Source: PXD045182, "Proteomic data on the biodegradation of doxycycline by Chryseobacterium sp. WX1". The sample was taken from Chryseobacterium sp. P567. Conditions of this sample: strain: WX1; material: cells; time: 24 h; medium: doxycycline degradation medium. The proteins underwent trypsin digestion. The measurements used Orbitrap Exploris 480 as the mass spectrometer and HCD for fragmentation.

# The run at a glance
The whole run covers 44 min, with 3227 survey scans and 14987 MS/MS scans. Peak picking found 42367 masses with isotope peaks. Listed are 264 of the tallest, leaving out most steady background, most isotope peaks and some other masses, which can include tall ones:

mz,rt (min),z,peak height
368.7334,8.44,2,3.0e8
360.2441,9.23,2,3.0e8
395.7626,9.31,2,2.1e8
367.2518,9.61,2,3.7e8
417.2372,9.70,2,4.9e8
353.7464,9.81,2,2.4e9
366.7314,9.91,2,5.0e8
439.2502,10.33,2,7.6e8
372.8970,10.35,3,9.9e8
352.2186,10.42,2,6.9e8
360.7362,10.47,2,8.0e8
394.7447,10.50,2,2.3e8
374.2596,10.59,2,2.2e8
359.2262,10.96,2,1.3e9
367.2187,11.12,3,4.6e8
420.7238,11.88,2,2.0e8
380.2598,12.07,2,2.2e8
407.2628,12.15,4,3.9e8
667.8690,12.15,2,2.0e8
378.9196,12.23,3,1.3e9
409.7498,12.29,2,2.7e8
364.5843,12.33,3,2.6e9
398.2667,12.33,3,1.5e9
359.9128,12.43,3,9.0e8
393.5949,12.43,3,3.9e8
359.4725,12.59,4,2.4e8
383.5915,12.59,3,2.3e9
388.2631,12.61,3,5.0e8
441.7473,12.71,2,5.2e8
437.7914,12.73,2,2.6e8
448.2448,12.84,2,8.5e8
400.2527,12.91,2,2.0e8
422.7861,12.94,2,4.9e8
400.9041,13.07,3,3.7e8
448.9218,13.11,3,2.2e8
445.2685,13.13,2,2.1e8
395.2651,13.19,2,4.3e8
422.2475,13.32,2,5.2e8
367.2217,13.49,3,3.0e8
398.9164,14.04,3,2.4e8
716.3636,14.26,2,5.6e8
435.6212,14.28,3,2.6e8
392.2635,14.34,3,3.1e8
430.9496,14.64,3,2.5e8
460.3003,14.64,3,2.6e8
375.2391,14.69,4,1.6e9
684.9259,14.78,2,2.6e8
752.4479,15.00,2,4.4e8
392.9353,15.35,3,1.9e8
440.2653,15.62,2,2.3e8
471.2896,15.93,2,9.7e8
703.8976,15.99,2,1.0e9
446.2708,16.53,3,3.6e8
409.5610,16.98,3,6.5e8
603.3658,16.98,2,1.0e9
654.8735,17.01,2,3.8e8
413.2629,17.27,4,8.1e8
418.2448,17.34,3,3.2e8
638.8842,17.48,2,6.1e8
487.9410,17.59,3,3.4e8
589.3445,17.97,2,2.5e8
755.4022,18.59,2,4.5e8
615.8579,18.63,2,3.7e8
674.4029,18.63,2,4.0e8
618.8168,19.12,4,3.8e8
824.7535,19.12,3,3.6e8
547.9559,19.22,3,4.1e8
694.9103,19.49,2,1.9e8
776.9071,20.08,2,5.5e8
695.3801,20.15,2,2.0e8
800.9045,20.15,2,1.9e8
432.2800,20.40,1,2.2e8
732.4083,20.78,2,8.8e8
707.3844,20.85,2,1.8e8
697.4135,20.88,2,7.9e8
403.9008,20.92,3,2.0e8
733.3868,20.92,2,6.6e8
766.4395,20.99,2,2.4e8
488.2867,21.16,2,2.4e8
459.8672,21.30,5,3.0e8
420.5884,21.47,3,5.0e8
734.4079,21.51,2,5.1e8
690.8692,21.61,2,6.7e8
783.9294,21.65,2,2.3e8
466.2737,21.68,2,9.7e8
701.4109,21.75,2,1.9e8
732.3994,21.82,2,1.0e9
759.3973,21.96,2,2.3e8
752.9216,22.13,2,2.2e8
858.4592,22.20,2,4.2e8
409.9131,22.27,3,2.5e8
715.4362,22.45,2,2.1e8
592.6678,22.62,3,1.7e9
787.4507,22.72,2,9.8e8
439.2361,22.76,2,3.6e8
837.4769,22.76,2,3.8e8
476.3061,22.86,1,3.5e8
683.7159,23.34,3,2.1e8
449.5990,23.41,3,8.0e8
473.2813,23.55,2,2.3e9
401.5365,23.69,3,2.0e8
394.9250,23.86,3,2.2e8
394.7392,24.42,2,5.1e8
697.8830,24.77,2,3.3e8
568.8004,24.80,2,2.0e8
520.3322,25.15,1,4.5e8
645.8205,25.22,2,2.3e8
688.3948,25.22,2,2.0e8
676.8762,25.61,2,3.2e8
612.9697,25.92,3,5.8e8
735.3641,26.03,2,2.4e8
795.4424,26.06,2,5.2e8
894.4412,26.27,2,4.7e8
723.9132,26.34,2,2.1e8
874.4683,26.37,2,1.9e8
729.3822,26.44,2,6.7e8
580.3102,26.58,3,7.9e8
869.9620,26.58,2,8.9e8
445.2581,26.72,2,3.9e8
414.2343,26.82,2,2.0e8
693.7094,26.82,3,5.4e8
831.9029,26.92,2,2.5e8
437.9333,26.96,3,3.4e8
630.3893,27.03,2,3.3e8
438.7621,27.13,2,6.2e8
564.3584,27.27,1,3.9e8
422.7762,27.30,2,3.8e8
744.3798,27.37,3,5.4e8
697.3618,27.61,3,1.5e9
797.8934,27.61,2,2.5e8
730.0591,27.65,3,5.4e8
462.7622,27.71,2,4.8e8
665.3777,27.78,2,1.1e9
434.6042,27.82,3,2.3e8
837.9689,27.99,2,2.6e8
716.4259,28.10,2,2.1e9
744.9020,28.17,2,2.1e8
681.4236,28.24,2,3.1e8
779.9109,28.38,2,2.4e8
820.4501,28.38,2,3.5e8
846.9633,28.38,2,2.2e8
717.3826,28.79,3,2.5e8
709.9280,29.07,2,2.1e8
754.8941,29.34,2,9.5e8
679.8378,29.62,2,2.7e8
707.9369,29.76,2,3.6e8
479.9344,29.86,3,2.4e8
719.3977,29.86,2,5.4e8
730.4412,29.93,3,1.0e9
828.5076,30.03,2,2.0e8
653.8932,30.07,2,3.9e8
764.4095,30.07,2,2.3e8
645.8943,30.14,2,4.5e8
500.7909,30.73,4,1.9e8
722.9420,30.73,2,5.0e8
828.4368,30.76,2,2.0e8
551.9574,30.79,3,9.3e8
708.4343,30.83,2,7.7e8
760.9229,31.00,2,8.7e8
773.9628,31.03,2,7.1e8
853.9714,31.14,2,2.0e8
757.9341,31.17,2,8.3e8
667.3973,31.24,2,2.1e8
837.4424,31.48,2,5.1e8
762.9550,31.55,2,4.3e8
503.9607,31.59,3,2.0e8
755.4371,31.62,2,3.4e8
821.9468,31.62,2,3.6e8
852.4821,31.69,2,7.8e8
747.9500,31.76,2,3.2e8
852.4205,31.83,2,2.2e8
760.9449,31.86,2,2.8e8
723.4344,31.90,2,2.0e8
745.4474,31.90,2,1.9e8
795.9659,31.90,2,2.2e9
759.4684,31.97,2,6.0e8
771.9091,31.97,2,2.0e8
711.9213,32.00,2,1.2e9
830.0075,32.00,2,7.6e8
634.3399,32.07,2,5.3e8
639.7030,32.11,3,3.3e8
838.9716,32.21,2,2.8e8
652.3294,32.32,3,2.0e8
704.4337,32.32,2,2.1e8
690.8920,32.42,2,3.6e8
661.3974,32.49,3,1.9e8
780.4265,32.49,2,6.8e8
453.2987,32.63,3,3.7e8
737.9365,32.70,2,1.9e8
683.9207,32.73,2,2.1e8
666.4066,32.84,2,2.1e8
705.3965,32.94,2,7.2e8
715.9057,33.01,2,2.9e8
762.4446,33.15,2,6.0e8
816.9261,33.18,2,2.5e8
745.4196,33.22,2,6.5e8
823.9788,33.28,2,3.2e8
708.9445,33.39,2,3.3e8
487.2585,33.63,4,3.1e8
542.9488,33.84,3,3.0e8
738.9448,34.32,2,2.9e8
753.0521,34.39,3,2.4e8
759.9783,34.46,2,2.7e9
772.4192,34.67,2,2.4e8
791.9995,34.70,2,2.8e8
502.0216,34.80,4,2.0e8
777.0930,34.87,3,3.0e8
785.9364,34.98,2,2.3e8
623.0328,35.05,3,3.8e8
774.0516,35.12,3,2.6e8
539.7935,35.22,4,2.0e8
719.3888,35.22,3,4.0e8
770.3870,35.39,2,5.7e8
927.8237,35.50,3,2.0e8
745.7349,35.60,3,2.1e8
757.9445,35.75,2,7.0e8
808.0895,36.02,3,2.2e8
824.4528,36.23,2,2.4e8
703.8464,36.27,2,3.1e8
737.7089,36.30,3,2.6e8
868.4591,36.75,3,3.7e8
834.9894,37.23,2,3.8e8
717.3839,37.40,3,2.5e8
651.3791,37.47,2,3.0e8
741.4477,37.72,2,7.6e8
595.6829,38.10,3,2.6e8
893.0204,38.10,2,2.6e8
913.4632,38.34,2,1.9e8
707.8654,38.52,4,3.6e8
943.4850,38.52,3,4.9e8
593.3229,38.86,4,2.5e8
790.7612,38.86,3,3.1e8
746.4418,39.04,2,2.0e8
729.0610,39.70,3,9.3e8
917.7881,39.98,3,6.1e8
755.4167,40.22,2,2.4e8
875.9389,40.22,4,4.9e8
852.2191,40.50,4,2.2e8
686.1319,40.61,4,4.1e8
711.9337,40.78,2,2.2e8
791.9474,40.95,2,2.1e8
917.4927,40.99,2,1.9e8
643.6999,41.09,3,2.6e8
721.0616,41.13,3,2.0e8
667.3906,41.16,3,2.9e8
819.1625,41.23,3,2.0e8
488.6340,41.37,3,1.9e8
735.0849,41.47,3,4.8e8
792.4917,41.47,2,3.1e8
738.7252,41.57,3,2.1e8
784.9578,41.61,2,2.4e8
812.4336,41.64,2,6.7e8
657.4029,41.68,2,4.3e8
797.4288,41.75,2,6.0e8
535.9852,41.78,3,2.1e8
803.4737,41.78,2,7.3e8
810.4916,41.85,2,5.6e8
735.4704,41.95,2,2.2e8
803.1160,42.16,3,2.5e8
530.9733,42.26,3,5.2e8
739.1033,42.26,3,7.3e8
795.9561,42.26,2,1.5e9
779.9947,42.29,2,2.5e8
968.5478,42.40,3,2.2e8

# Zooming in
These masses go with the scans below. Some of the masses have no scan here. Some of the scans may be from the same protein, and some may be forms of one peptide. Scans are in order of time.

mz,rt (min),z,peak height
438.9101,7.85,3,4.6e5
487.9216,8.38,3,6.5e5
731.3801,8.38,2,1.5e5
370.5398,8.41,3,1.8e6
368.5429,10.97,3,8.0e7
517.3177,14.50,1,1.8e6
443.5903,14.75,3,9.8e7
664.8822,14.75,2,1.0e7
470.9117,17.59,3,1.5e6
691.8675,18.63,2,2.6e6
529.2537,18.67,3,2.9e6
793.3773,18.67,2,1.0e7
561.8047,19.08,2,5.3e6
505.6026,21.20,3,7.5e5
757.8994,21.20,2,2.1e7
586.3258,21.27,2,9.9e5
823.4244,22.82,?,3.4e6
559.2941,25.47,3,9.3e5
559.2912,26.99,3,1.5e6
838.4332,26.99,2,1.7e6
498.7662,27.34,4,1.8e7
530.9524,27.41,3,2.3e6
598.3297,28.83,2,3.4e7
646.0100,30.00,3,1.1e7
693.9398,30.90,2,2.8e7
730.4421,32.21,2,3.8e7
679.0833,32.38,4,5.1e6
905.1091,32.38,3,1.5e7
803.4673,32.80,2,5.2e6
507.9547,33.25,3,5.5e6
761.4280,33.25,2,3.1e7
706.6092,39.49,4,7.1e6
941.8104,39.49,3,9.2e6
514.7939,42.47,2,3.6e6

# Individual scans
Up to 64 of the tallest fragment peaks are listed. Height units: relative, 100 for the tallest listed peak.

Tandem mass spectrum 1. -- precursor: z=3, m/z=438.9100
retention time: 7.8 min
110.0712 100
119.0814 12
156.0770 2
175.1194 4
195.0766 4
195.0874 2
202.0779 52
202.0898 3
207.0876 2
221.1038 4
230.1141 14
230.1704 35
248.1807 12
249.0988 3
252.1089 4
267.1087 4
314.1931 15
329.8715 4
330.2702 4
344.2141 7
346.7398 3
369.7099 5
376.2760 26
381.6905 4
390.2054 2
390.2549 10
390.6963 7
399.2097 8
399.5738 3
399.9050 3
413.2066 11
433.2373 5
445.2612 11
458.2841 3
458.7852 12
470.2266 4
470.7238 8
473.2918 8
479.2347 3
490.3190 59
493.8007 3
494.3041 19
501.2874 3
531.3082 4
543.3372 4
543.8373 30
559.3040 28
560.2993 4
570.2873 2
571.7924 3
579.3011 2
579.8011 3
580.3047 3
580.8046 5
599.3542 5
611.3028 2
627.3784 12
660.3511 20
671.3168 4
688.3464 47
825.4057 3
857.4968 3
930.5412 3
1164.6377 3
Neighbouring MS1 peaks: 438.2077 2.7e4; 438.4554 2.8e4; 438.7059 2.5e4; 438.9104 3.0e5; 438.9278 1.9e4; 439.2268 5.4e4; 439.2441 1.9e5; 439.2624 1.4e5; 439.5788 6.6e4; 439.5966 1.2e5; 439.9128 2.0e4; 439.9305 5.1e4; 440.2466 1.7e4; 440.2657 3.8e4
First choice: (+229.16)-NTNEHNK(+229.16)
Estimated probability: 99%
Not ruled out: none in contention
Fragment matches: immonium H (110.0712), y2 (490.3190), b4 (688.3464), tag ion (230.1704), b3 (559.3040), y1 (376.2760), a4 (660.3511), y3^2 (314.1931), y3 (627.3784), b5^2 (413.2066), b2 (445.2612), y2-17 (473.2918), b1 (344.2141), precursor-17^3 (433.2373), y4-18^2 (369.7099), a3 (531.3082), b6^2 (470.2266), int(HN) (252.1089), b4-17 (671.3168), int(EH) (267.1087), int(EH-18) (249.0988), b5 (825.4057)

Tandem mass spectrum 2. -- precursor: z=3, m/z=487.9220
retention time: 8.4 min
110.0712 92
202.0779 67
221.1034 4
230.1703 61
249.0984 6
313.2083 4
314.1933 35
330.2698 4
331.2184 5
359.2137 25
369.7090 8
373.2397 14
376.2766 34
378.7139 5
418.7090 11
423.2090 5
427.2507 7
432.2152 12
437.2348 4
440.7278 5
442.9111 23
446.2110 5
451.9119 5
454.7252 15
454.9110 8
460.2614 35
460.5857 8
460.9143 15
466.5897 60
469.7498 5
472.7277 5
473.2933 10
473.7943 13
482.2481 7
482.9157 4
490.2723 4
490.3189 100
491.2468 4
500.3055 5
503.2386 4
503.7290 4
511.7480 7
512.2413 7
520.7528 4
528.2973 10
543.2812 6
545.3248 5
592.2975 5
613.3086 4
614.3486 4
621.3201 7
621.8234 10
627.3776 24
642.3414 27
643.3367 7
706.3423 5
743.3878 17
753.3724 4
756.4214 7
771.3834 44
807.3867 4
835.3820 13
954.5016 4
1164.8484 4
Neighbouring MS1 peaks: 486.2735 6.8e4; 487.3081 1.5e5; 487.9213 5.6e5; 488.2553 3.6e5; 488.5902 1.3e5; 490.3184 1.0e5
Compared with scan 1, the neutral mass is about 147.04 Da heavier. Recurring here: scan 1's y1, y2, y3 and y3^2. Moved by the same mass: scan 1's b1 to 491.2468 (b2 here), b2 to 592.2975 (b3 here), b3 to 706.3423 (b4 here), b4 to 835.3820 (b5 here).
First choice: (+229.16)-M(+15.99)NTNEHNK(+229.16)
Estimated probability: 99%
Not ruled out: none in contention
Fragment matches: y2 (490.3189), immonium H (110.0712), tag ion (230.1703), precursor-64^3 (466.5897), b5-64 (771.3834), y3^2 (314.1933), y1 (376.2766), b4-64 (642.3414), y3 (627.3776), b5 (835.3820), b3-64 (528.2973), y2-17 (473.2933), y4-18^2 (369.7090), b2-64 (427.2507), precursor-17^3 (482.2481), y4 (756.4214), y7^2 (543.2812), b3 (592.2975), y4^2 (378.7139), b4 (706.3423), a5 (807.3867), b2 (491.2468)

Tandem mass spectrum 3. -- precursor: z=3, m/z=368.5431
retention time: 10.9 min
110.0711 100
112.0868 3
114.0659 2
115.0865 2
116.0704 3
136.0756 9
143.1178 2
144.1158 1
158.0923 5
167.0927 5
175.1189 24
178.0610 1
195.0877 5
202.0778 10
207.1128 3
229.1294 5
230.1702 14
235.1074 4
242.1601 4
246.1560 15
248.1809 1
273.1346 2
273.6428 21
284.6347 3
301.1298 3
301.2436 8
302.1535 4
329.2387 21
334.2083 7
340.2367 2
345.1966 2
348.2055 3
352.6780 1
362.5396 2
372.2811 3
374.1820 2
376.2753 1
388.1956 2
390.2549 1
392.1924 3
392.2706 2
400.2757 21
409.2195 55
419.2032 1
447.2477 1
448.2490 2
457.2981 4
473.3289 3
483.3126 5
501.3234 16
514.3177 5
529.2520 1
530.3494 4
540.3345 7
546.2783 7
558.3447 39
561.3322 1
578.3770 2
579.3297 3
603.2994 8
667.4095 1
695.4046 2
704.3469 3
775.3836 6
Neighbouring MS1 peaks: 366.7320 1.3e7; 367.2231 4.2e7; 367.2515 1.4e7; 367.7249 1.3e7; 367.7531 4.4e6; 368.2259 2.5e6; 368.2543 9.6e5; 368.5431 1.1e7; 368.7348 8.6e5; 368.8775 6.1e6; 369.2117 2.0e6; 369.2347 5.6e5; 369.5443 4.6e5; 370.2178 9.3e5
First choice: (+229.16)-VATGHYAR
Estimated probability: 99%
Not ruled out: none in contention
Fragment matches: immonium H (110.0711), y3 (409.2195), b4 (558.3447), y1 (175.1189), b2 (400.2757), b1 (329.2387), y4^2 (273.6428), b3 (501.3234), y2 (246.1560), tag ion (230.1702), immonium Y (136.0756), a1 (301.2436), y5 (603.2994), y4 (546.2783), b4-18 (540.3345), y7 (775.3836), y2-17 (229.1294), y1-17 (158.0923), int(GH-28) (167.0927), int(GH) (195.0877), b3-18 (483.3126), a4 (530.3494), int(YA) (235.1074), y5^2 (302.1535), y3-17 (392.1924), y6 (704.3469), b5^2 (348.2055), a2 (372.2811), int(YA-28) (207.1128), a3 (473.3289), int(HY) (301.1298), immonium R-17 (112.0868), y7^2 (388.1956), int(HY-28) (273.1346), precursor-18^3 (362.5396), b5 (695.4046), a5 (667.4095), y6^2 (352.6780), y4-17 (529.2520)

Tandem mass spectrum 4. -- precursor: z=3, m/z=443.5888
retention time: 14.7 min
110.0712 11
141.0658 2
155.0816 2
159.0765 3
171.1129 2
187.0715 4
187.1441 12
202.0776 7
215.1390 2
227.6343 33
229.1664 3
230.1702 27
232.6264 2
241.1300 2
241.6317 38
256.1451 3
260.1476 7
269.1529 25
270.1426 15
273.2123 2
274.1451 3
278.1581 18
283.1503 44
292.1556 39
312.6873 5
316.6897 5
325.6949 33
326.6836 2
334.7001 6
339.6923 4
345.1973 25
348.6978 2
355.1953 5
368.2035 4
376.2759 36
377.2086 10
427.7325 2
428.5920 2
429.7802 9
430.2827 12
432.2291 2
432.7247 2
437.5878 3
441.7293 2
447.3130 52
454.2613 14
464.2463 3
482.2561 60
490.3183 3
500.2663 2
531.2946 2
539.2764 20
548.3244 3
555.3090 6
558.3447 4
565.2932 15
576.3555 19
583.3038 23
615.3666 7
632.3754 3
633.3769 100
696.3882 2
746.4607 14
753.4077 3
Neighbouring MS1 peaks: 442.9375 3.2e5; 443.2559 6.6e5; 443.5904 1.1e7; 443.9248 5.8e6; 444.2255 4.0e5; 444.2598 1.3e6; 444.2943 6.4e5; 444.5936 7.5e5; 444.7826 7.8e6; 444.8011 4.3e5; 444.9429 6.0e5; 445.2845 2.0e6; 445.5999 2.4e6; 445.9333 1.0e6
First choice: (+229.16)-DHTLGEAK(+229.16)
Estimated probability: 99%
Not ruled out: none in contention
Fragment matches: y4 (633.3769), b2 (482.2561), y2 (447.3130), b3-18^2 (283.1503), b3^2 (292.1556), b2^2 (241.6317), y1 (376.2759), tag ion (230.1702), b1 (345.1973), b3 (583.3038), y3 (576.3555), b3-18 (565.2932), y5 (746.4607), a2 (454.2613), y2-17 (430.2827), int(TL-28) (187.1441), immonium H (110.0712), b5^2 (377.2086), y4-18 (615.3666), a3 (555.3090), b5-18^2 (368.2035), int(GE) (187.0715), b4-18^2 (339.6923), y3-18 (558.3447), int(GE-28) (159.0765), b2-18 (464.2463), b5 (753.4077), precursor-18^3 (437.5878), b6^2 (441.7293), int(TL) (215.1390), b6-18^2 (432.7247), b4^2 (348.6978), int(LG) (171.1129), b4 (696.3882), b2-18^2 (232.6264)

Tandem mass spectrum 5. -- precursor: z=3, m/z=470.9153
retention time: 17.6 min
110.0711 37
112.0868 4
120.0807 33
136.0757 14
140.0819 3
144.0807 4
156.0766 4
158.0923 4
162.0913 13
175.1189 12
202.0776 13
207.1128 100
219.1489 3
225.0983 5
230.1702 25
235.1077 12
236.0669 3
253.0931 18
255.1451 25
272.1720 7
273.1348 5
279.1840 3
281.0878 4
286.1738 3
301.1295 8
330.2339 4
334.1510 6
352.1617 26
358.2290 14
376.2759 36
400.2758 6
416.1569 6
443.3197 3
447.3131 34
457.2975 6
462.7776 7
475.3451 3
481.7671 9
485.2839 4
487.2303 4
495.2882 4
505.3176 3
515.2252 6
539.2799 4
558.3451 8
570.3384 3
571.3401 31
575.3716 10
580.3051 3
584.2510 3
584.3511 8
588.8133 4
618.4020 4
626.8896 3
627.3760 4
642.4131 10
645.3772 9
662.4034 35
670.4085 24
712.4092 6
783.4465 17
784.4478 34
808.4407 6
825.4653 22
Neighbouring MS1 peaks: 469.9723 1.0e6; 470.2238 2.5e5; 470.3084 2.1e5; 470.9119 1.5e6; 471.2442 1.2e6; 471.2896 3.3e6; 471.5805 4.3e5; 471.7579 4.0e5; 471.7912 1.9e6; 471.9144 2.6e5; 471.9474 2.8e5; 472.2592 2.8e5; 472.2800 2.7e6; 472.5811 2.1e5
First choice: SFVDHYSQAK(+229.16)
Estimated probability: 90%
Not ruled out: none in contention
Fragment matches: a2 (207.1128), immonium H (110.0711), y1 (376.2759), y4 (662.4034), y2 (447.3131), immonium F (120.0807), int(VDH) (352.1617), tag ion (230.1702), y5 (825.4653), int(DH) (253.0931), immonium Y (136.0757), b2 (235.1077), y3 (575.3716), y6^2 (481.7671), y4-17 (645.3772), y3-17 (558.3451), int(HY) (301.1295), y5-17 (808.4407), int(VDHY) (515.2252), int(DHY) (416.1569), int(HY-28) (273.1348), int(DH-28) (225.0983), y8^2 (588.8133), y7^2 (539.2799), y8-17^2 (580.3051)

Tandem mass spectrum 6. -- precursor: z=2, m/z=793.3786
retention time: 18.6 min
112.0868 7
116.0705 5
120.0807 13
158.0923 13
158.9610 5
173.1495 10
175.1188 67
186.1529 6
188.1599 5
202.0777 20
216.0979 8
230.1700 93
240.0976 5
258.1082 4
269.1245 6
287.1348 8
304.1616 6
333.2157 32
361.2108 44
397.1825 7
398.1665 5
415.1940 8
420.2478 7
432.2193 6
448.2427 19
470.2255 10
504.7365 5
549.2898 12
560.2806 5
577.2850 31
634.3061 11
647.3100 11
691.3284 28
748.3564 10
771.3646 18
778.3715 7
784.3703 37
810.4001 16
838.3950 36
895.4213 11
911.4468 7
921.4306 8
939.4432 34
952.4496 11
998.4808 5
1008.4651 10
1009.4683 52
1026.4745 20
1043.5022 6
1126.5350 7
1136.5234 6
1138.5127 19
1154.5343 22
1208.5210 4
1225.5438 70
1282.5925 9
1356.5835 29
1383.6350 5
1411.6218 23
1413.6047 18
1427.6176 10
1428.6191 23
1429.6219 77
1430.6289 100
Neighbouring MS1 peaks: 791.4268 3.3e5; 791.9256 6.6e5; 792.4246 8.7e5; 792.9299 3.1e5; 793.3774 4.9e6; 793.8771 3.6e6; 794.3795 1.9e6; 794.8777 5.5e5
First choice: (+229.16)-MSEGGFTSQQER
Estimated probability: 99%
Not ruled out: none in contention
Fragment matches: tag ion (230.1700), y11 (1225.5438), y1 (175.1188), y9 (1009.4683), b1 (361.2108), precursor-18^2 (784.3703), b6 (838.3950), b7 (939.4432), a1 (333.2157), b3 (577.2850), b5 (691.3284), b9 (1154.5343), b8 (1026.4745), y10 (1138.5127), b2 (448.2427), a6 (810.4001), immonium F (120.0807), y1-17 (158.0923), a3 (549.2898), y7 (895.4213), y5 (647.3100), y8 (952.4496), b4 (634.3061), b8-18 (1008.4651), y6 (748.3564), b10 (1282.5925), b7-18 (921.4306), y3-17 (415.1940), y2-17 (287.1348), int(SQ) (216.0979), immonium R-17 (112.0868), a9 (1126.5350), a2 (420.2478), a7 (911.4468), b9-18 (1136.5234), y2 (304.1616), y3 (432.2193), y4 (560.2806), a8 (998.4808), int(QE-18) (240.0976), y11-17 (1208.5210), int(QE) (258.1082)

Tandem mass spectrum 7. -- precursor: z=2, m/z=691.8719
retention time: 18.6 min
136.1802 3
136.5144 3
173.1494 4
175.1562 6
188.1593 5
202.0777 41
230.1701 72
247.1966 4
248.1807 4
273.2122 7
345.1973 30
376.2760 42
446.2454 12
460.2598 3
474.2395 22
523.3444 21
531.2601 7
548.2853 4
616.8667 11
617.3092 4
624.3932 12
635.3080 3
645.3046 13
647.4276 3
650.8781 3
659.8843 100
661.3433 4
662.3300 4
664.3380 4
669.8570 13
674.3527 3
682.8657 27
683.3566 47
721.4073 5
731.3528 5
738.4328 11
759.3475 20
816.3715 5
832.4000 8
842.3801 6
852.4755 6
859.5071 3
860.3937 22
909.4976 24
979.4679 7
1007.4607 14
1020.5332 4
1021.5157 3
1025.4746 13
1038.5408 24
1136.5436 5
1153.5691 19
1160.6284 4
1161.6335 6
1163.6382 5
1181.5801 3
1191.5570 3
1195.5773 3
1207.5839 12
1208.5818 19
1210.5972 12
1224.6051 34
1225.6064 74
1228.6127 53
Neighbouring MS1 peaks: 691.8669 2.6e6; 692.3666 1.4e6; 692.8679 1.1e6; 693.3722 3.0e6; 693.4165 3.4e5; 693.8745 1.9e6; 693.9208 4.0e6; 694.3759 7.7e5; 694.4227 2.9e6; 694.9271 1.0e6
First choice: (+229.16)-DEGNNTFK(+229.16)
Estimated probability: 99%
Not ruled out: none in contention
Fragment matches: tag ion (230.1701), precursor-17^2 (683.3566), y1 (376.2760), b1 (345.1973), precursor-18^2 (682.8657), y6 (909.4976), y7 (1038.5408), b2 (474.2395), b6 (860.3937), y2 (523.3444), b5 (759.3475), b7 (1007.4607), b4 (645.3046), a2 (446.2454), y3 (624.3932), y4 (738.4328), a6 (832.4000), b3 (531.2601), a7 (979.4679), y5 (852.4755), b6-18 (842.3801), a5 (731.3528), y4-17 (721.4073), y7-18 (1020.5332), a4 (617.3092), y7-17 (1021.5157)

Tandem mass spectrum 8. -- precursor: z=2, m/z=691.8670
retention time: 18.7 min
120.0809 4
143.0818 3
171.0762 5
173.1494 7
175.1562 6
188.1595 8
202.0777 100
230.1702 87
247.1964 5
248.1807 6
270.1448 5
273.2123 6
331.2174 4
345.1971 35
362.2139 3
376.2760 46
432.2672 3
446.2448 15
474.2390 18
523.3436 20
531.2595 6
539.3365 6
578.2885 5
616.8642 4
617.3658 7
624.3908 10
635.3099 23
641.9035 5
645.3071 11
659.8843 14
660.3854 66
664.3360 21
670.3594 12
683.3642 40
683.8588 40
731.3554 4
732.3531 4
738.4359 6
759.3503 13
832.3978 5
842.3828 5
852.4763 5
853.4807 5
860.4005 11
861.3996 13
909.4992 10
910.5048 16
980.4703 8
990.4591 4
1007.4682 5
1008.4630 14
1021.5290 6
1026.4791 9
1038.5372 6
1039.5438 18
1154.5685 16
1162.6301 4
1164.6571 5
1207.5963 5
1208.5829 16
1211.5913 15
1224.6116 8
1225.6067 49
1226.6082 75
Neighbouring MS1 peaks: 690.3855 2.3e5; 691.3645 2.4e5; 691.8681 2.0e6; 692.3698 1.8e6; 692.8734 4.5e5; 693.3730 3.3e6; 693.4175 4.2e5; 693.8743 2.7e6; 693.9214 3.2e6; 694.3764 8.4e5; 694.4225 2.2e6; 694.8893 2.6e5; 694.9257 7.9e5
The same precursor as scan 7 and at about the same time. Recurring here: that scan's b7, y1, y2, y3, y4, y5, y6 and y7.
First choice: (+229.16)-DEGNNTFK(+229.16)
Estimated probability: 99%
Not ruled out: none in contention
Fragment matches: tag ion (230.1702), y1 (376.2760), b1 (345.1971), y2 (523.3436), b2 (474.2390), a2 (446.2448), b5 (759.3503), b4 (645.3071), b6 (860.4005), y3 (624.3908), y6 (909.4992), b3 (531.2595), y7 (1038.5372), y4 (738.4359), b6-18 (842.3828), b7 (1007.4682), a6 (832.3978), y5 iso1 (853.4807), y5 (852.4763), a5 (731.3554), immonium F (120.0809)

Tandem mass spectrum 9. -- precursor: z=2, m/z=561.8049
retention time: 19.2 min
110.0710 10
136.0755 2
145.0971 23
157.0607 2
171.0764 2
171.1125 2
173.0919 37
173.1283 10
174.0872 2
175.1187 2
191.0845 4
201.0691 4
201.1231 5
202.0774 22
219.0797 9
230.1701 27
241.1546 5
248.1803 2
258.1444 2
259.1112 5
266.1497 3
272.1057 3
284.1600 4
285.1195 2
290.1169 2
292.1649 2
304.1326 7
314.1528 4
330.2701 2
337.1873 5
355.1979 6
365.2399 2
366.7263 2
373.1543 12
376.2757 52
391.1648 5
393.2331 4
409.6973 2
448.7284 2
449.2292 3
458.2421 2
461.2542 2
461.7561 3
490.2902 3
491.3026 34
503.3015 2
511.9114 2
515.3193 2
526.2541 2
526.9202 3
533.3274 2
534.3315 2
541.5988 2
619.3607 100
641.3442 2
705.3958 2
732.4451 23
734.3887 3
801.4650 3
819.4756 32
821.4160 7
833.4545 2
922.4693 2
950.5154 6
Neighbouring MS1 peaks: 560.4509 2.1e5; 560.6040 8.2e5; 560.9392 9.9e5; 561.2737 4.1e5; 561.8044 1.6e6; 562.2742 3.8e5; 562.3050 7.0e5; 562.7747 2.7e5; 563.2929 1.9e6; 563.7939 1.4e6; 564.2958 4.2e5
First choice: TAMSLGADK(+229.16)
Estimated probability: 99%
Not ruled out: none in contention
Fragment matches: y4 (619.3607), y1 (376.2757), b2 (173.0919), y2 (491.3026), y6 (819.4756), tag ion (230.1701), a2 (145.0971), y5 (732.4451), b4-18 (373.1543), int(SL-28) (173.1283), int(MS) (219.0797), b3 (304.1326), y7 (950.5154), int(SL) (201.1231), b4 (391.1648), int(MS-18) (201.0691), int(MS-28) (191.0845), int(AMS-18) (272.1057), y6-18 (801.4650), int(AMS) (290.1169), y5^2 (366.7263), int(SLG) (258.1444), int(LG) (171.1125)

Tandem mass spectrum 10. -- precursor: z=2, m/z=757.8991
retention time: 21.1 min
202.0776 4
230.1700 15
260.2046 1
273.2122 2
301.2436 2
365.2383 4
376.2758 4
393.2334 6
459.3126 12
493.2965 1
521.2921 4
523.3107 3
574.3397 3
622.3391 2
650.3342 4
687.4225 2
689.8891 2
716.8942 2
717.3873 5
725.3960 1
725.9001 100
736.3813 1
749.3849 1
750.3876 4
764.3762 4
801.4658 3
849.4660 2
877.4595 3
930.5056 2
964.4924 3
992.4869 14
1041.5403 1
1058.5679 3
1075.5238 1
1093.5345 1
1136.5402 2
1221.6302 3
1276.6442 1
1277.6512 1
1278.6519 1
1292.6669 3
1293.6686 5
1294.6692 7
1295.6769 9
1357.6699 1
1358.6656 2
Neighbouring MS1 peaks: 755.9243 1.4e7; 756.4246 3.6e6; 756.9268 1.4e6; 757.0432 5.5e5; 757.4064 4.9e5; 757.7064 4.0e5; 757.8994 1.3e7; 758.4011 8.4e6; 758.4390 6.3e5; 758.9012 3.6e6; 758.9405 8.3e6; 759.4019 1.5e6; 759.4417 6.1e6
First choice: (+229.16)-YQENLDM(+15.99)K(+229.16)
Estimated probability: 99%
Not ruled out: none in contention
Fragment matches: precursor-64^2 (725.9001), tag ion (230.1700), b6 (992.4869), y2-64 (459.3126), b1 (393.2334), b3 (650.3342), a1 (365.2383), b2 (521.2921), b4 (764.3762), y1 (376.2758), y7-64 (1058.5679), a6 (964.4924), y5-64 (801.4658), y2 (523.3107), b5 (877.4595), y3-64 (574.3397), y6-64 (930.5056), a3 (622.3391), a5 (849.4660), y4-64 (687.4225), a4 (736.3813), precursor-17^2 (749.3849), a2 (493.2965), b7-64 (1075.5238)

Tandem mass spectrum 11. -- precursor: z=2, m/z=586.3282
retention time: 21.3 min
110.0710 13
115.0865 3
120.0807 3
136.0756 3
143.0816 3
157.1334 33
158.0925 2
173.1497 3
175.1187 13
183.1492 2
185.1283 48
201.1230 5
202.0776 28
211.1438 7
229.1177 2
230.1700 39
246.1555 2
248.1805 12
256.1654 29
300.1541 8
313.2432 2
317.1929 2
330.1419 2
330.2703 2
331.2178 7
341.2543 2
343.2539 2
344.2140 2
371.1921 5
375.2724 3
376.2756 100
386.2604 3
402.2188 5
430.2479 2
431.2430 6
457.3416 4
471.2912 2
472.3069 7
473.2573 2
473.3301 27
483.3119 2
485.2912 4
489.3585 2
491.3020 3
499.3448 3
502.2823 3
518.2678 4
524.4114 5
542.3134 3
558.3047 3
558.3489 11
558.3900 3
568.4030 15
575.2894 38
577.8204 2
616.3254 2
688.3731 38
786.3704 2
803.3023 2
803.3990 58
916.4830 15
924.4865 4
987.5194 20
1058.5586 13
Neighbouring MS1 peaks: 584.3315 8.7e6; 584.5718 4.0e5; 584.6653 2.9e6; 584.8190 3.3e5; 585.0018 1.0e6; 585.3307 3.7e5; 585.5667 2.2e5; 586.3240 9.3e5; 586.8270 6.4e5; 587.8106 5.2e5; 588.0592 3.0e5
First choice: IAAIDIGSNAAR
Estimated probability: 90%
Not ruled out: none in contention
Fragment matches: y8 (803.3990), b2 (185.1283), y6 (575.2894), y7 (688.3731), a2 (157.1334), b3 (256.1654), y10 (987.5194), y9 (916.4830), y11 (1058.5586), y1 (175.1187), int(AID) (300.1541), int(AAID) (371.1921), int(ID-28) (201.1230), y5 (518.2678), int(AA-28) (115.0865), int(AA) (143.0816), int(ID) (229.1177), y1-17 (158.0925), y3 (317.1929), y8-17 (786.3704), int(GSNA) (330.1419), y2 (246.1555)

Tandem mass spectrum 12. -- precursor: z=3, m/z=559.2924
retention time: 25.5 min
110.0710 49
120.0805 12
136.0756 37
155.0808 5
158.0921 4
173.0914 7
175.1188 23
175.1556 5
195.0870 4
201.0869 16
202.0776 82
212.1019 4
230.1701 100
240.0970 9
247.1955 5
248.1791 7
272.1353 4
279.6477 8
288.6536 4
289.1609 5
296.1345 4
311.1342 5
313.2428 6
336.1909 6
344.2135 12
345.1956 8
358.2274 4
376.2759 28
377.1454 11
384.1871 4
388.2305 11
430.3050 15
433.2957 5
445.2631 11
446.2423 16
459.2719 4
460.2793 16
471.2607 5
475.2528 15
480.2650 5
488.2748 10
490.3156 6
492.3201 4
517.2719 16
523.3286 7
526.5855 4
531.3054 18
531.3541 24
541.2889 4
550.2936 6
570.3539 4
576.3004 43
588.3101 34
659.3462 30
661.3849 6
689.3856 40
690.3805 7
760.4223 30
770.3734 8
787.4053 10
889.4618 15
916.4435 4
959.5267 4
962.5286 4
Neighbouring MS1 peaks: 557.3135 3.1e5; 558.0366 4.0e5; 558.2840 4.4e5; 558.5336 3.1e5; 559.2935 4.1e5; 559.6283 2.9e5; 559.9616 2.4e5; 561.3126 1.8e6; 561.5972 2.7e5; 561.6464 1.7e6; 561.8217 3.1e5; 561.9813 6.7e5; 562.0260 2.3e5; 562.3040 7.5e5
First choice: (+229.16)-NMTIAEQAAQ(+0.98)VNR
Estimated probability: 99%
Not ruled out: none in contention
Fragment matches: tag ion (230.1701), b3 (576.3004), b4 (689.3856), y5 (588.3101), b5 (760.4223), y6 (659.3462), y1 (175.1188), y4 (517.2719), b6 (889.4618), b2 (475.2528), b1 (344.2135), y3 (388.2305), y7 (787.4053), y7-17 (770.3734), a4 (661.3849), y2 (289.1609), y2-17 (272.1353), y8 (916.4435), y1-17 (158.0921)

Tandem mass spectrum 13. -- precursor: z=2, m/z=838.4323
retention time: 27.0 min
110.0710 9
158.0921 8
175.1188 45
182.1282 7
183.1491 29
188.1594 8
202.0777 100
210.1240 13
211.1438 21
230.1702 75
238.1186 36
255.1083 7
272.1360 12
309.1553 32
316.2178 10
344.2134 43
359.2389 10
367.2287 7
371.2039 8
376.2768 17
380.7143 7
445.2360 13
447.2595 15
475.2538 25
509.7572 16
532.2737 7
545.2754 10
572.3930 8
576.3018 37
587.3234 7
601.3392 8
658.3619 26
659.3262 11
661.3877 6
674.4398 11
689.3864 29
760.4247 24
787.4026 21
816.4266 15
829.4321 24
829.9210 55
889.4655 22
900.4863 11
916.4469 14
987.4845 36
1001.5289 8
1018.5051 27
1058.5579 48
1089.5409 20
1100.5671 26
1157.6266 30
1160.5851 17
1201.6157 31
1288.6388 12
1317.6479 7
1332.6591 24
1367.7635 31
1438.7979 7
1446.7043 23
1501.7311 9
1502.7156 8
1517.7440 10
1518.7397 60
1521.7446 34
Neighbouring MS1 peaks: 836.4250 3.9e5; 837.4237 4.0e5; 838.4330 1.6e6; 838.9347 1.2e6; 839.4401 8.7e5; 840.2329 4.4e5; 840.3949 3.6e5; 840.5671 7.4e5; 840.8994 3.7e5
The same neutral mass as scan 12, in a different charge state, but 2 min later. A modification may sit on another residue here, which would move the fragments between the two sites. Recurring here: scan 12's b2, b3, b4, b5, b6, y1, y7 and y8.
First choice: (+229.16)-NMTIAEQ(+0.98)AAQVNR
Estimated probability: 99%
Not ruled out: none in contention
Fragment matches: tag ion (230.1702), precursor-17^2 (829.9210), y1 (175.1188), b1 (344.2134), b3 (576.3018), y9 (987.4845), y11 (1201.6157), b4 (689.3864), b7 (1018.5051), y10 (1100.5671), y6 (658.3619), b2 (475.2538), precursor-18^2 (829.4321), b5 (760.4247), y12 (1332.6591), b6 (889.4655), y7 (787.4026), b8 (1089.5409), b9 (1160.5851), a2 (447.2595), y8 (916.4469), y2-17 (272.1360), b10 (1288.6388), a1 (316.2178), y1-17 (158.0921), y3-17 (371.2039), y5 (587.3234), a4 (661.3877)

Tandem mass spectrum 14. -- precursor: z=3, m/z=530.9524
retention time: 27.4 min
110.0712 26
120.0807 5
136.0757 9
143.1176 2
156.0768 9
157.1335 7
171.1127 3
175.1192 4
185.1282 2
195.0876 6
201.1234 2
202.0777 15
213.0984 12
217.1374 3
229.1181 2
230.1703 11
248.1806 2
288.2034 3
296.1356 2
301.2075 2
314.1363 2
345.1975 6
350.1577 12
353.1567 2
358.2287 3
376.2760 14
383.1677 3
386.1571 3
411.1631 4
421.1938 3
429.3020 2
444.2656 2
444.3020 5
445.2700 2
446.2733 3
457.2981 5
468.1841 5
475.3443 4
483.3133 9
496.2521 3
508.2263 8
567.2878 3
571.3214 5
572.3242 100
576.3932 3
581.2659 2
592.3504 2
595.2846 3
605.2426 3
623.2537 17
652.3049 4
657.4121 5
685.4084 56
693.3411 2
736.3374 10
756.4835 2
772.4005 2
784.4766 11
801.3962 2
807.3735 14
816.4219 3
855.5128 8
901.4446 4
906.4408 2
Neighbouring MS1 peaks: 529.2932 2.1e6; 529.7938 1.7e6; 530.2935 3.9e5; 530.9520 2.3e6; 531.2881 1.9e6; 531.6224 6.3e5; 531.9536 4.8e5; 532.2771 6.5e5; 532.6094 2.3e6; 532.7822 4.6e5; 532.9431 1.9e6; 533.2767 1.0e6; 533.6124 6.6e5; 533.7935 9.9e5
First choice: (+229.16)-AGVDIVAIDSAHGH
Estimated probability: 99%
Not ruled out: none in contention
Fragment matches: b4 (572.3242), b5 (685.4084), immonium H (110.0712), y6 (623.2537), y8 (807.3735), y3 (350.1577), y2 (213.0984), tag ion (230.1703), b6 (784.4766), y7 (736.3374), y1 (156.0768), b7 (855.5128), y5 (508.2263), int(AI-28) (157.1335), y2-18 (195.0876), b3 (457.2981), a5 (657.4121), int(DSAH) (411.1631), y4 (421.1938), b2 (358.2287), int(VA) (171.1127), y6-18 (605.2426), y9 (906.4408), int(SAH) (296.1356), int(VA-28) (143.1176), a6 (756.4835), int(DI-28) (201.1234), b1 (301.2075), a3 (429.3020), int(AI) (185.1282), int(SAHG) (353.1567), int(DI) (229.1181)

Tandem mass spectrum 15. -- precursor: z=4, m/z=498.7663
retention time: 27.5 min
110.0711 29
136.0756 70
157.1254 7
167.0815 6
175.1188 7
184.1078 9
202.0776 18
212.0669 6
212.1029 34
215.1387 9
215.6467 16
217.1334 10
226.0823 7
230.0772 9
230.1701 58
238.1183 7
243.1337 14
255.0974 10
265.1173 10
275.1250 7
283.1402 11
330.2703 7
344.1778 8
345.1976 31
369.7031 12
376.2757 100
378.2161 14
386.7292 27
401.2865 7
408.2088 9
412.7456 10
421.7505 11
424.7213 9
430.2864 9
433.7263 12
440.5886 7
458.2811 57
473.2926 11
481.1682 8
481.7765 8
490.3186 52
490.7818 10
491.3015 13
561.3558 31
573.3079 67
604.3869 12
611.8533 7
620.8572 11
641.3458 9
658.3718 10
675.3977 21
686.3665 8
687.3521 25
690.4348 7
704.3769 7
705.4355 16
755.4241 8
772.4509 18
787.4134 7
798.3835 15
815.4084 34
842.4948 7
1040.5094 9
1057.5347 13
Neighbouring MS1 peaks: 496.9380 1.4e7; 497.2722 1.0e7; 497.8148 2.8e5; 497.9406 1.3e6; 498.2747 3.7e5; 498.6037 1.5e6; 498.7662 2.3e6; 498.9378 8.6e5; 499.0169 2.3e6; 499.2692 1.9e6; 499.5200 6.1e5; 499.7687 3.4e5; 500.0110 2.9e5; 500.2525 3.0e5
First choice: (+229.16)-DIDNQLEYPNANK(+229.16)
Estimated probability: 99%
Not ruled out: none in contention
Fragment matches: y1 (376.2757), immonium Y (136.0756), b3 (573.3079), tag ion (230.1701), b2 (458.2811), y2 (490.3186), int(PN) (212.1029), b5 (815.4084), y3 (561.3558), b1 (345.1976), y5^2 (386.7292), b4 (687.3521), y4 (675.3977), y5 (772.4509), b5-17 (798.3835), y5-17^2 (378.2161), int(LE) (243.1337), b7 (1057.5347), y2-17 (473.2926), int(PNA) (283.1402), y4-17 (658.3718), b7-17 (1040.5094), int(PN-28) (184.1078), int(DN) (230.0772), int(LE-28) (215.1387), a2 (430.2864), y5-17 (755.4241), a5 (787.4134)

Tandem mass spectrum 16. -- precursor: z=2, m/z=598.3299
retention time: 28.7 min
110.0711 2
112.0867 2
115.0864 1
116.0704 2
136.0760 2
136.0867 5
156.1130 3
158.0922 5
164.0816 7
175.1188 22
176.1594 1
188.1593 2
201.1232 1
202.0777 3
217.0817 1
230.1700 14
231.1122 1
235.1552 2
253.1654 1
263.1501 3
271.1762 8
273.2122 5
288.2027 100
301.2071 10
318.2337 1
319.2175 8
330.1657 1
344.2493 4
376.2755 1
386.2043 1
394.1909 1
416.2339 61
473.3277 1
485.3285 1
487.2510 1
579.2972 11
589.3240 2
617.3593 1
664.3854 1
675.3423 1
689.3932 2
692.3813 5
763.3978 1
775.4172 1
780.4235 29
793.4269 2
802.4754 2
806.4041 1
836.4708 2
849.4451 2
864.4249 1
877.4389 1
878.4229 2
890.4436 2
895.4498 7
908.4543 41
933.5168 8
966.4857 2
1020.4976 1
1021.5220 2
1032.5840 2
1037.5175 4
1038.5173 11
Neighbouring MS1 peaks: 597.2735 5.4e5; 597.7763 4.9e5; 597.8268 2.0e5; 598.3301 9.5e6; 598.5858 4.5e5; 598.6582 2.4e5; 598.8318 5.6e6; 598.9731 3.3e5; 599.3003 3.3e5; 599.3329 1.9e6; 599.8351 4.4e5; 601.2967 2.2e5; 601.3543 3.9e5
First choice: (+229.16)-AN(+0.98)YLTDLR
Estimated probability: 99%
Not ruled out: none in contention
Fragment matches: y2 (288.2027), b2 (416.2339), b6 (908.4543), y6 (780.4235), y1 (175.1188), tag ion (230.1700), b3 (579.2972), b1 (301.2071), y2-17 (271.1762), y7 (895.4498), b4 (692.3813), a1 (273.2122), y1-17 (158.0922), b5 (793.4269), b6-18 (890.4436), precursor-18^2 (589.3240), immonium R-17 (112.0867), y7-17 (878.4229), immonium Y (136.0760), a4 (664.3854), y5 (617.3593), y4-17 (487.2510), int(LTD) (330.1657), y6-17 (763.3978), y7-18 (877.4389), b5-18 (775.4172), int(TD) (217.0817), y3-17 (386.2043)

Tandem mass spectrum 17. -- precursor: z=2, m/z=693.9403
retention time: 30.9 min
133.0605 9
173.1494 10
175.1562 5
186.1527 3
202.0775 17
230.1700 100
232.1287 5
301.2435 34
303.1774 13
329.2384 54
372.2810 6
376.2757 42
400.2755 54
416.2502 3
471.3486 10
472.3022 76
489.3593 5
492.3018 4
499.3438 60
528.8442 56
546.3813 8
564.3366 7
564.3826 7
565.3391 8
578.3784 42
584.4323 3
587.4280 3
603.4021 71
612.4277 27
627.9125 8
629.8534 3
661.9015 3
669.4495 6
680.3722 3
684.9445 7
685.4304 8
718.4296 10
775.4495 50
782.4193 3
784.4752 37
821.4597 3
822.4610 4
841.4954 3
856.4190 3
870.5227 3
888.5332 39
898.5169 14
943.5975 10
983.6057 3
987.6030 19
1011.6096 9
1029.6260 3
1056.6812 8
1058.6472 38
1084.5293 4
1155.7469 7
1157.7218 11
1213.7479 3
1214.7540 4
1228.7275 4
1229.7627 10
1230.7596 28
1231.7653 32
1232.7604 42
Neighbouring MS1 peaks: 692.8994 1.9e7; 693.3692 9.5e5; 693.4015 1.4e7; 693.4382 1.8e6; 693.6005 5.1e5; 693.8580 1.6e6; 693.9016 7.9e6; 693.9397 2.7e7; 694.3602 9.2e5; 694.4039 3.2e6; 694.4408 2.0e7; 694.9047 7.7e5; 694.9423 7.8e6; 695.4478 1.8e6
First choice: (+229.16)-VAVIGDGGIK(+229.16)
Estimated probability: 99%
Not ruled out: none in contention
Fragment matches: tag ion (230.1700), y4 (603.4021), b3 (499.3438), b2 (400.2755), b1 (329.2384), y6 (775.4495), y1 (376.2757), y7 (888.5332), y9 (1058.6472), b6 (784.4752), a1 (301.2435), b4 (612.4277), y8 (987.6030), b8 (898.5169), y5 (718.4296), a3 (471.3486), b9 (1011.6096), precursor-17^2 (685.4304), y3 (546.3813), b5 (669.4495), a2 (372.2810), y2 (489.3593), a4 (584.4323), b7 (841.4954), a9 (983.6057), y7-18 (870.5227)

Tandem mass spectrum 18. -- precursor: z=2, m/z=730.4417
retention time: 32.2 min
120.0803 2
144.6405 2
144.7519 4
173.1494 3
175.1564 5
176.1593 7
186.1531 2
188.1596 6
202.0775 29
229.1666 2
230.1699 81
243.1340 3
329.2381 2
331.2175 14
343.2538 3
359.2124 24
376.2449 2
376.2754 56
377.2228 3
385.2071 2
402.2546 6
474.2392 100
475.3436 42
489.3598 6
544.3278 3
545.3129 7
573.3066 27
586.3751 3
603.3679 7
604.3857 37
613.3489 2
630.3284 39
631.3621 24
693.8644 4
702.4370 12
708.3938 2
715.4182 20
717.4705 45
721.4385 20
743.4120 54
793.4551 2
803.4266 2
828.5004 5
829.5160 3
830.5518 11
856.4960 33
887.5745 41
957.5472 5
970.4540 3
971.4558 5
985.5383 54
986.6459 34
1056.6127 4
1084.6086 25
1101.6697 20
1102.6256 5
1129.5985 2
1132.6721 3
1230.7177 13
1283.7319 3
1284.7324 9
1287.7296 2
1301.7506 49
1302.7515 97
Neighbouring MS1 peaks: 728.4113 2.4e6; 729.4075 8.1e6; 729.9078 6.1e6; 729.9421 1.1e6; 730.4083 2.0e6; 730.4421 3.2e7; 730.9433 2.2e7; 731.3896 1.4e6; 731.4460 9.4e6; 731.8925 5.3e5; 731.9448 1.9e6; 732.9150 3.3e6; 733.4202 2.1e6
First choice: (+229.16)-EDVGIIEVK(+229.16)
Estimated probability: 50%
Not ruled out: (+229.16)-EDVGLIEVK(+229.16) (50%)
Fragment matches (top candidate): b2 (474.2392), tag ion (230.1699), y1 (376.2754), b5 (743.4120), b7 (985.5383), y4 (717.4705), y2 (475.3436), y6 (887.5745), b4 (630.3284), y3 (604.3857), y7 (986.6459), b6 (856.4960), b3 (573.3066), b8 (1084.6086), b1 (359.2124), a5 (715.4182), precursor-18^2 (721.4385), y8 (1101.6697), a1 (331.2175), y5 (830.5518), a3 (545.3129), a6 (828.5004), a7 (957.5472), a8 (1056.6127), y3-18 (586.3751), int(IE) (243.1340), int(DVGI) (385.2071)

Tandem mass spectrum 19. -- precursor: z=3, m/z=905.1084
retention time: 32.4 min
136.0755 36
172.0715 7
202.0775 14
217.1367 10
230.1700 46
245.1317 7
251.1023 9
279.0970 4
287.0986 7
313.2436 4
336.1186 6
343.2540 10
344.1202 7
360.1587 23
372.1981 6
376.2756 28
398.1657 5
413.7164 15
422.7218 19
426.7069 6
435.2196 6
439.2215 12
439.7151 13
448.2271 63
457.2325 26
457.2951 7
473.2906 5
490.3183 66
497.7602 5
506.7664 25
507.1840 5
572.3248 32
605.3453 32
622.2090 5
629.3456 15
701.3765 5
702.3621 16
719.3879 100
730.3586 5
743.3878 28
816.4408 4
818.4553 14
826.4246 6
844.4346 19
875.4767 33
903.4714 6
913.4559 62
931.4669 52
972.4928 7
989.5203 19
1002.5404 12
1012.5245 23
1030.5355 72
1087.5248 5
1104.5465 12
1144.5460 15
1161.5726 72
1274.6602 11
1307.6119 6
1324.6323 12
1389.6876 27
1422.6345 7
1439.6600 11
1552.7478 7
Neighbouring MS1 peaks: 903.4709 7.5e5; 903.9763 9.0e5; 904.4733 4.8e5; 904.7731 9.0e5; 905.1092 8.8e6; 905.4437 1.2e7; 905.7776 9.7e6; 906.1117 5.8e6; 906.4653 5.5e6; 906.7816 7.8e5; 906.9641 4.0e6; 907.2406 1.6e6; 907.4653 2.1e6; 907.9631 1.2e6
First choice: (+229.16)-LNDGNTSVMLDYGDNGVNDNK(+229.16)
Estimated probability: 99%
Not ruled out: none in contention
Fragment matches: y4 (719.3879), b8 (1030.5355), b9 (1161.5726), y2 (490.3183), b7-18 (913.4559), b7 (931.4669), tag ion (230.1700), immonium Y (136.0755), y6 (875.4767), b3 (572.3248), y3 (605.3453), b5 (743.3878), y1 (376.2756), b11 (1389.6876), b8-18 (1012.5245), int(MLD) (360.1587), b6 (844.4346), y7 (989.5203), y4-17 (702.3621), b9-17 (1144.5460), b4 (629.3456), y5 (818.4553), y8 (1104.5465), a8 (1002.5404), y10 (1324.6323), b10 (1274.6602), y11 (1439.6600), int(ML-28) (217.1367), b1 (343.2540), int(DY-28) (251.1023), int(NDG) (287.0986), int(NDN) (344.1202), int(ML) (245.1317), b2 (457.2951), y11-17 (1422.6345), b12 (1552.7478), y7-17 (972.4928), int(GN) (172.0715), b6-18 (826.4246), int(DYG) (336.1186), a7 (903.4714), y10-17 (1307.6119), y4-18 (701.3765), y2-17 (473.2906), y8-17 (1087.5248), int(DY) (279.0970), a6 (816.4408)

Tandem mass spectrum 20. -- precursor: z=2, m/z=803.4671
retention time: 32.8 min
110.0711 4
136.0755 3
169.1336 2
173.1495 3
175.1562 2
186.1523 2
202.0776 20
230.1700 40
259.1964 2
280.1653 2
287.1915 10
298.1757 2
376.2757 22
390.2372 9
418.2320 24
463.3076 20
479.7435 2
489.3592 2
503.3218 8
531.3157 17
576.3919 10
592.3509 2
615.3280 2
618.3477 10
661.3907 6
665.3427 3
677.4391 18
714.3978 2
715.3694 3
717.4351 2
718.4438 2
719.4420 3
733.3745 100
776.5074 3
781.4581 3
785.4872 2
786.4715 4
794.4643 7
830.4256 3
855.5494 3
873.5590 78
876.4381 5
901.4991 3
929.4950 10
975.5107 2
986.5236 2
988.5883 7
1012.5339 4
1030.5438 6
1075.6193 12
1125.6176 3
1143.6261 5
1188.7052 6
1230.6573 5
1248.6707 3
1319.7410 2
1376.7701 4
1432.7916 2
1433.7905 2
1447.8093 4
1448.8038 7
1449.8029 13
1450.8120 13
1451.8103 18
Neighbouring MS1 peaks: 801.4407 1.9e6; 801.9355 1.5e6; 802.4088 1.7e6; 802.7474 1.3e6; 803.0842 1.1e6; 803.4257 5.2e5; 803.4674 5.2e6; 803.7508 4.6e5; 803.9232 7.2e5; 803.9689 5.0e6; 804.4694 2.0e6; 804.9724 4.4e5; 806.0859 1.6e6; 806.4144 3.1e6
First choice: (+229.16)-GMISDPVTLSK(+229.16)
Estimated probability: 99%
Not ruled out: none in contention
Fragment matches: b5 (733.3745), y6 (873.5590), tag ion (230.1700), b2 (418.2320), y1 (376.2757), y2 (463.3076), y4 (677.4391), b3 (531.3157), y8 (1075.6193), y3 (576.3919), b7 (929.4950), b4 (618.3477), b1 (287.1915), a2 (390.2372), a3 (503.3218), precursor-18^2 (794.4643), y7 (988.5883), b8 (1030.5438), y9 (1188.7052), b9 (1143.6261), b10 (1230.6573), b8-18 (1012.5339), y5 (776.5074), a7 (901.4991), y6-18 (855.5494), b9-18 (1125.6176), b6 (830.4256), b5-18 (715.3694), int(PVT) (298.1757), y10 (1319.7410), a1 (259.1964), int(PVT-18) (280.1653)

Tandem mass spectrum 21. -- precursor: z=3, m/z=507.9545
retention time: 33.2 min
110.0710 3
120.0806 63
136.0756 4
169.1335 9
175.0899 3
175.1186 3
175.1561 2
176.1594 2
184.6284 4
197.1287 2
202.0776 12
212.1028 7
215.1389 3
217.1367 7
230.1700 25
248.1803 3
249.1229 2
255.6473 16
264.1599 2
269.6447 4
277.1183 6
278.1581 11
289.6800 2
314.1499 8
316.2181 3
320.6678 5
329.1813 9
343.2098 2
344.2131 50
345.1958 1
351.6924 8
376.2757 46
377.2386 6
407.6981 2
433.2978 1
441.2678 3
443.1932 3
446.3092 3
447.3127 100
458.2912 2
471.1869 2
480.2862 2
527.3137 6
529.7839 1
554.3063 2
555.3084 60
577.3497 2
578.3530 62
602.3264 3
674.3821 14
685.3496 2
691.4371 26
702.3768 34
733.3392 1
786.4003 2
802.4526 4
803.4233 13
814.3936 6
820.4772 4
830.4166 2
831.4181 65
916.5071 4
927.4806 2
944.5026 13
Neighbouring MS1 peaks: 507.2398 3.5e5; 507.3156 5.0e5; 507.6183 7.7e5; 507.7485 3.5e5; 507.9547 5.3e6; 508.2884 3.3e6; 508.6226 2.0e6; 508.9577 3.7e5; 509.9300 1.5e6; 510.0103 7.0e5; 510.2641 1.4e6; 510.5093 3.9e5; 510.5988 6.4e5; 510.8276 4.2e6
First choice: (+229.16)-NPNFELMAK(+229.16)
Estimated probability: 99%
Not ruled out: none in contention
Fragment matches: y2 (447.3127), b5 (831.4181), immonium F (120.0806), y3 (578.3530), b3 (555.3084), b1 (344.2131), y1 (376.2757), b4 (702.3768), y4 (691.4371), tag ion (230.1700), a4 (674.3821), a5 (803.4233), b6 (944.5026), int(PN) (212.1028), b5-17 (814.3936), int(FE) (277.1183), a3 (527.3137), a6 (916.5071), y5 (820.4772), a1 (316.2181), b2 (441.2678), y3^2 (289.6800), int(FE-28) (249.1229), b6-17 (927.4806), b4-17 (685.3496)

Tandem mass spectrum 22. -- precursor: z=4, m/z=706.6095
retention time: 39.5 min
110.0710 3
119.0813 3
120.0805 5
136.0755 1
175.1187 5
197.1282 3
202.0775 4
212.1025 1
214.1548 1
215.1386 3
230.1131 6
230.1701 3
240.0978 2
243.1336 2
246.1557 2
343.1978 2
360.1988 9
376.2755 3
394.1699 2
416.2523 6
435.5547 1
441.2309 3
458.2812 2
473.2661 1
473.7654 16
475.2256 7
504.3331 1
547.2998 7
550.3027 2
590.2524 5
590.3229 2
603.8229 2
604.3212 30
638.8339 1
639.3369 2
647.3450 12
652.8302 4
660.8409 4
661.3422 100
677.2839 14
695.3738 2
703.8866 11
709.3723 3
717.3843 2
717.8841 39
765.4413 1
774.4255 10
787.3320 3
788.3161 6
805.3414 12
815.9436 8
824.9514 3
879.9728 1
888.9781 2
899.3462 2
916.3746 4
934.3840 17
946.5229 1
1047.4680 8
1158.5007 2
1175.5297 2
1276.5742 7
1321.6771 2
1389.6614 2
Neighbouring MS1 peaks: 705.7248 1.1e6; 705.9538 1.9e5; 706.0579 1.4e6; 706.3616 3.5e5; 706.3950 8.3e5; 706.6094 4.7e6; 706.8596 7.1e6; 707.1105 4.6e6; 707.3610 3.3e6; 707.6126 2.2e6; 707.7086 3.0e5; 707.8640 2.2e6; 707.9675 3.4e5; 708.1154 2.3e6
First choice: (+229.16)-K(+229.16)EN(+0.98)DFNNIITQLEQSDDNAR
Estimated probability: 95%
Not ruled out: none in contention
Fragment matches: b7^2 (661.3422), b8^2 (717.8841), b6^2 (604.3212), y8 (934.3840), b4^2 (473.7654), y6 (677.2839), y7 (805.3414), b9^2 (774.4255), y3 (360.1988), b10-18^2 (815.9436), y9 (1047.4680), b5^2 (547.2998), y11 (1276.5742), y4 (475.2256), int(TQ) (230.1131), b3^2 (416.2523), y7-17 (788.3161), y5 (590.2524), y1 (175.1187), immonium F (120.0805), b7-17^2 (652.8302), y8-18 (916.3746), b10^2 (824.9514), y7-18 (787.3320), int(IT-18) (197.1282), int(IT) (215.1386), tag ion (230.1701), b8-17^2 (709.3723), y10 (1175.5297), int(ITQ) (343.1978), b7 (1321.6771), b11^2 (888.9781), y10-17 (1158.5007), y7-18^2 (394.1699), y2 (246.1557), int(LE) (243.1336), y12 (1389.6614), int(TQ-18) (212.1025), b4 (946.5229), b11-18^2 (879.9728)

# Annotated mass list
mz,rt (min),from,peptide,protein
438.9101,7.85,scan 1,(+229.16)-NTNEHNK(+229.16),Catalase (A0A411DMR4)
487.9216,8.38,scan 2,(+229.16)-M(+15.99)NTNEHNK(+229.16),Catalase (A0A411DMR4)
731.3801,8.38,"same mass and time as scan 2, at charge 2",(+229.16)-M(+15.99)NTNEHNK(+229.16),Catalase (A0A411DMR4)
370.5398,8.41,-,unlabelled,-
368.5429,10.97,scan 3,(+229.16)-VATGHYAR,mnmA
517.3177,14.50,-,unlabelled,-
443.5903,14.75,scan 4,(+229.16)-DHTLGEAK(+229.16),guaB
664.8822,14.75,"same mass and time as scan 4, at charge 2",(+229.16)-DHTLGEAK(+229.16),guaB
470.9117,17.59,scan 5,SFVDHYSQAK(+229.16),Catalase (A0A411DMR4)
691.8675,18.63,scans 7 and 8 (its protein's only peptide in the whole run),(+229.16)-DEGNNTFK(+229.16),T9SS type A sorting domain-containing protein (A0A411DPX4) (rests on one peptide)
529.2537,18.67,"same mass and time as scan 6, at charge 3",(+229.16)-MSEGGFTSQQER,Catalase (A0A411DMR4)
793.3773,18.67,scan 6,(+229.16)-MSEGGFTSQQER,Catalase (A0A411DMR4)
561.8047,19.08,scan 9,TAMSLGADK(+229.16),mnmA
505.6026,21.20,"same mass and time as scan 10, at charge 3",(+229.16)-YQENLDM(+15.99)K(+229.16),guaB
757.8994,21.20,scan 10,(+229.16)-YQENLDM(+15.99)K(+229.16),guaB
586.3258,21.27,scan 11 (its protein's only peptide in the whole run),IAAIDIGSNAAR,Exopolyphosphatase (A0AAD1DVN7) (rests on one peptide)
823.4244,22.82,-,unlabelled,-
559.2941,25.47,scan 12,(+229.16)-NMTIAEQAAQ(+0.98)VNR,guaB
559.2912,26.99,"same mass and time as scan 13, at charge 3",(+229.16)-NMTIAEQ(+0.98)AAQVNR,guaB
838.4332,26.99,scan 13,(+229.16)-NMTIAEQ(+0.98)AAQVNR,guaB
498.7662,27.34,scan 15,(+229.16)-DIDNQLEYPNANK(+229.16),guaB
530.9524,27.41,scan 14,(+229.16)-AGVDIVAIDSAHGH,guaB
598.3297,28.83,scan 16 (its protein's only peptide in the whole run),(+229.16)-AN(+0.98)YLTDLR,rplW (rests on one peptide)
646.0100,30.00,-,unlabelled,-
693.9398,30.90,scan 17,(+229.16)-VAVIGDGGIK(+229.16),guaB
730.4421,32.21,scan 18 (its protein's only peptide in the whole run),(+229.16)-EDVGIIEVK(+229.16) (I or L uncertain),DEAD/DEAH box helicase (A0A411DLK8) (rests on one peptide)
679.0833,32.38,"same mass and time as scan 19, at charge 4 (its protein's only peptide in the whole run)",(+229.16)-LNDGNTSVMLDYGDNGVNDNK(+229.16),Uncharacterized protein (A0A411DIA5) (rests on one peptide)
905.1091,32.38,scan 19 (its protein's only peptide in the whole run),(+229.16)-LNDGNTSVMLDYGDNGVNDNK(+229.16),Uncharacterized protein (A0A411DIA5) (rests on one peptide)
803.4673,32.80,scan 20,(+229.16)-GMISDPVTLSK(+229.16),guaB
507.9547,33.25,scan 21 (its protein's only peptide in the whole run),(+229.16)-NPNFELMAK(+229.16),UDP-glucose 6-dehydrogenase (A0ABM8KA82) (rests on one peptide)
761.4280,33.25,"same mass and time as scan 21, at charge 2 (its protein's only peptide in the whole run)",(+229.16)-NPNFELMAK(+229.16),UDP-glucose 6-dehydrogenase (A0ABM8KA82) (rests on one peptide)
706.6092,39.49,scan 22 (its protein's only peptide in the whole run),(+229.16)-K(+229.16)EN(+0.98)DFNNIITQLEQSDDNAR,FMN-binding negative transcriptional regulator (A0A411DI56) (rests on one peptide)
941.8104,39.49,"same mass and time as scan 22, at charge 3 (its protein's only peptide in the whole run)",(+229.16)-K(+229.16)EN(+0.98)DFNNIITQLEQSDDNAR,FMN-binding negative transcriptional regulator (A0A411DI56) (rests on one peptide)
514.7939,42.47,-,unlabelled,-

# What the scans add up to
- Scans 1, 2, 5 and 6: 4 peptides of Catalase (EU348_10760, A0A411DMR4, Chryseobacterium indologenes). These scans cover residues 3-10, 422-433 and 445-454 of its 712 residues.
- Scans 3 and 9: 2 peptides of tRNA-specific 2-thiouridylase MnmA (mnmA, A0A411DS23, Chryseobacterium indologenes). These scans cover residues 111-127 of its 395 residues.
- Scans 4, 10, 12, 13, 14, 15, 17 and 20: 7 peptides of Inosine-5'-monophosphate dehydrogenase (guaB, A0A411DHV2, Chryseobacterium indologenes). These scans cover residues 76-88, 95-113, 144-151, 202-214, 242-255 and 335-344 of its 486 residues.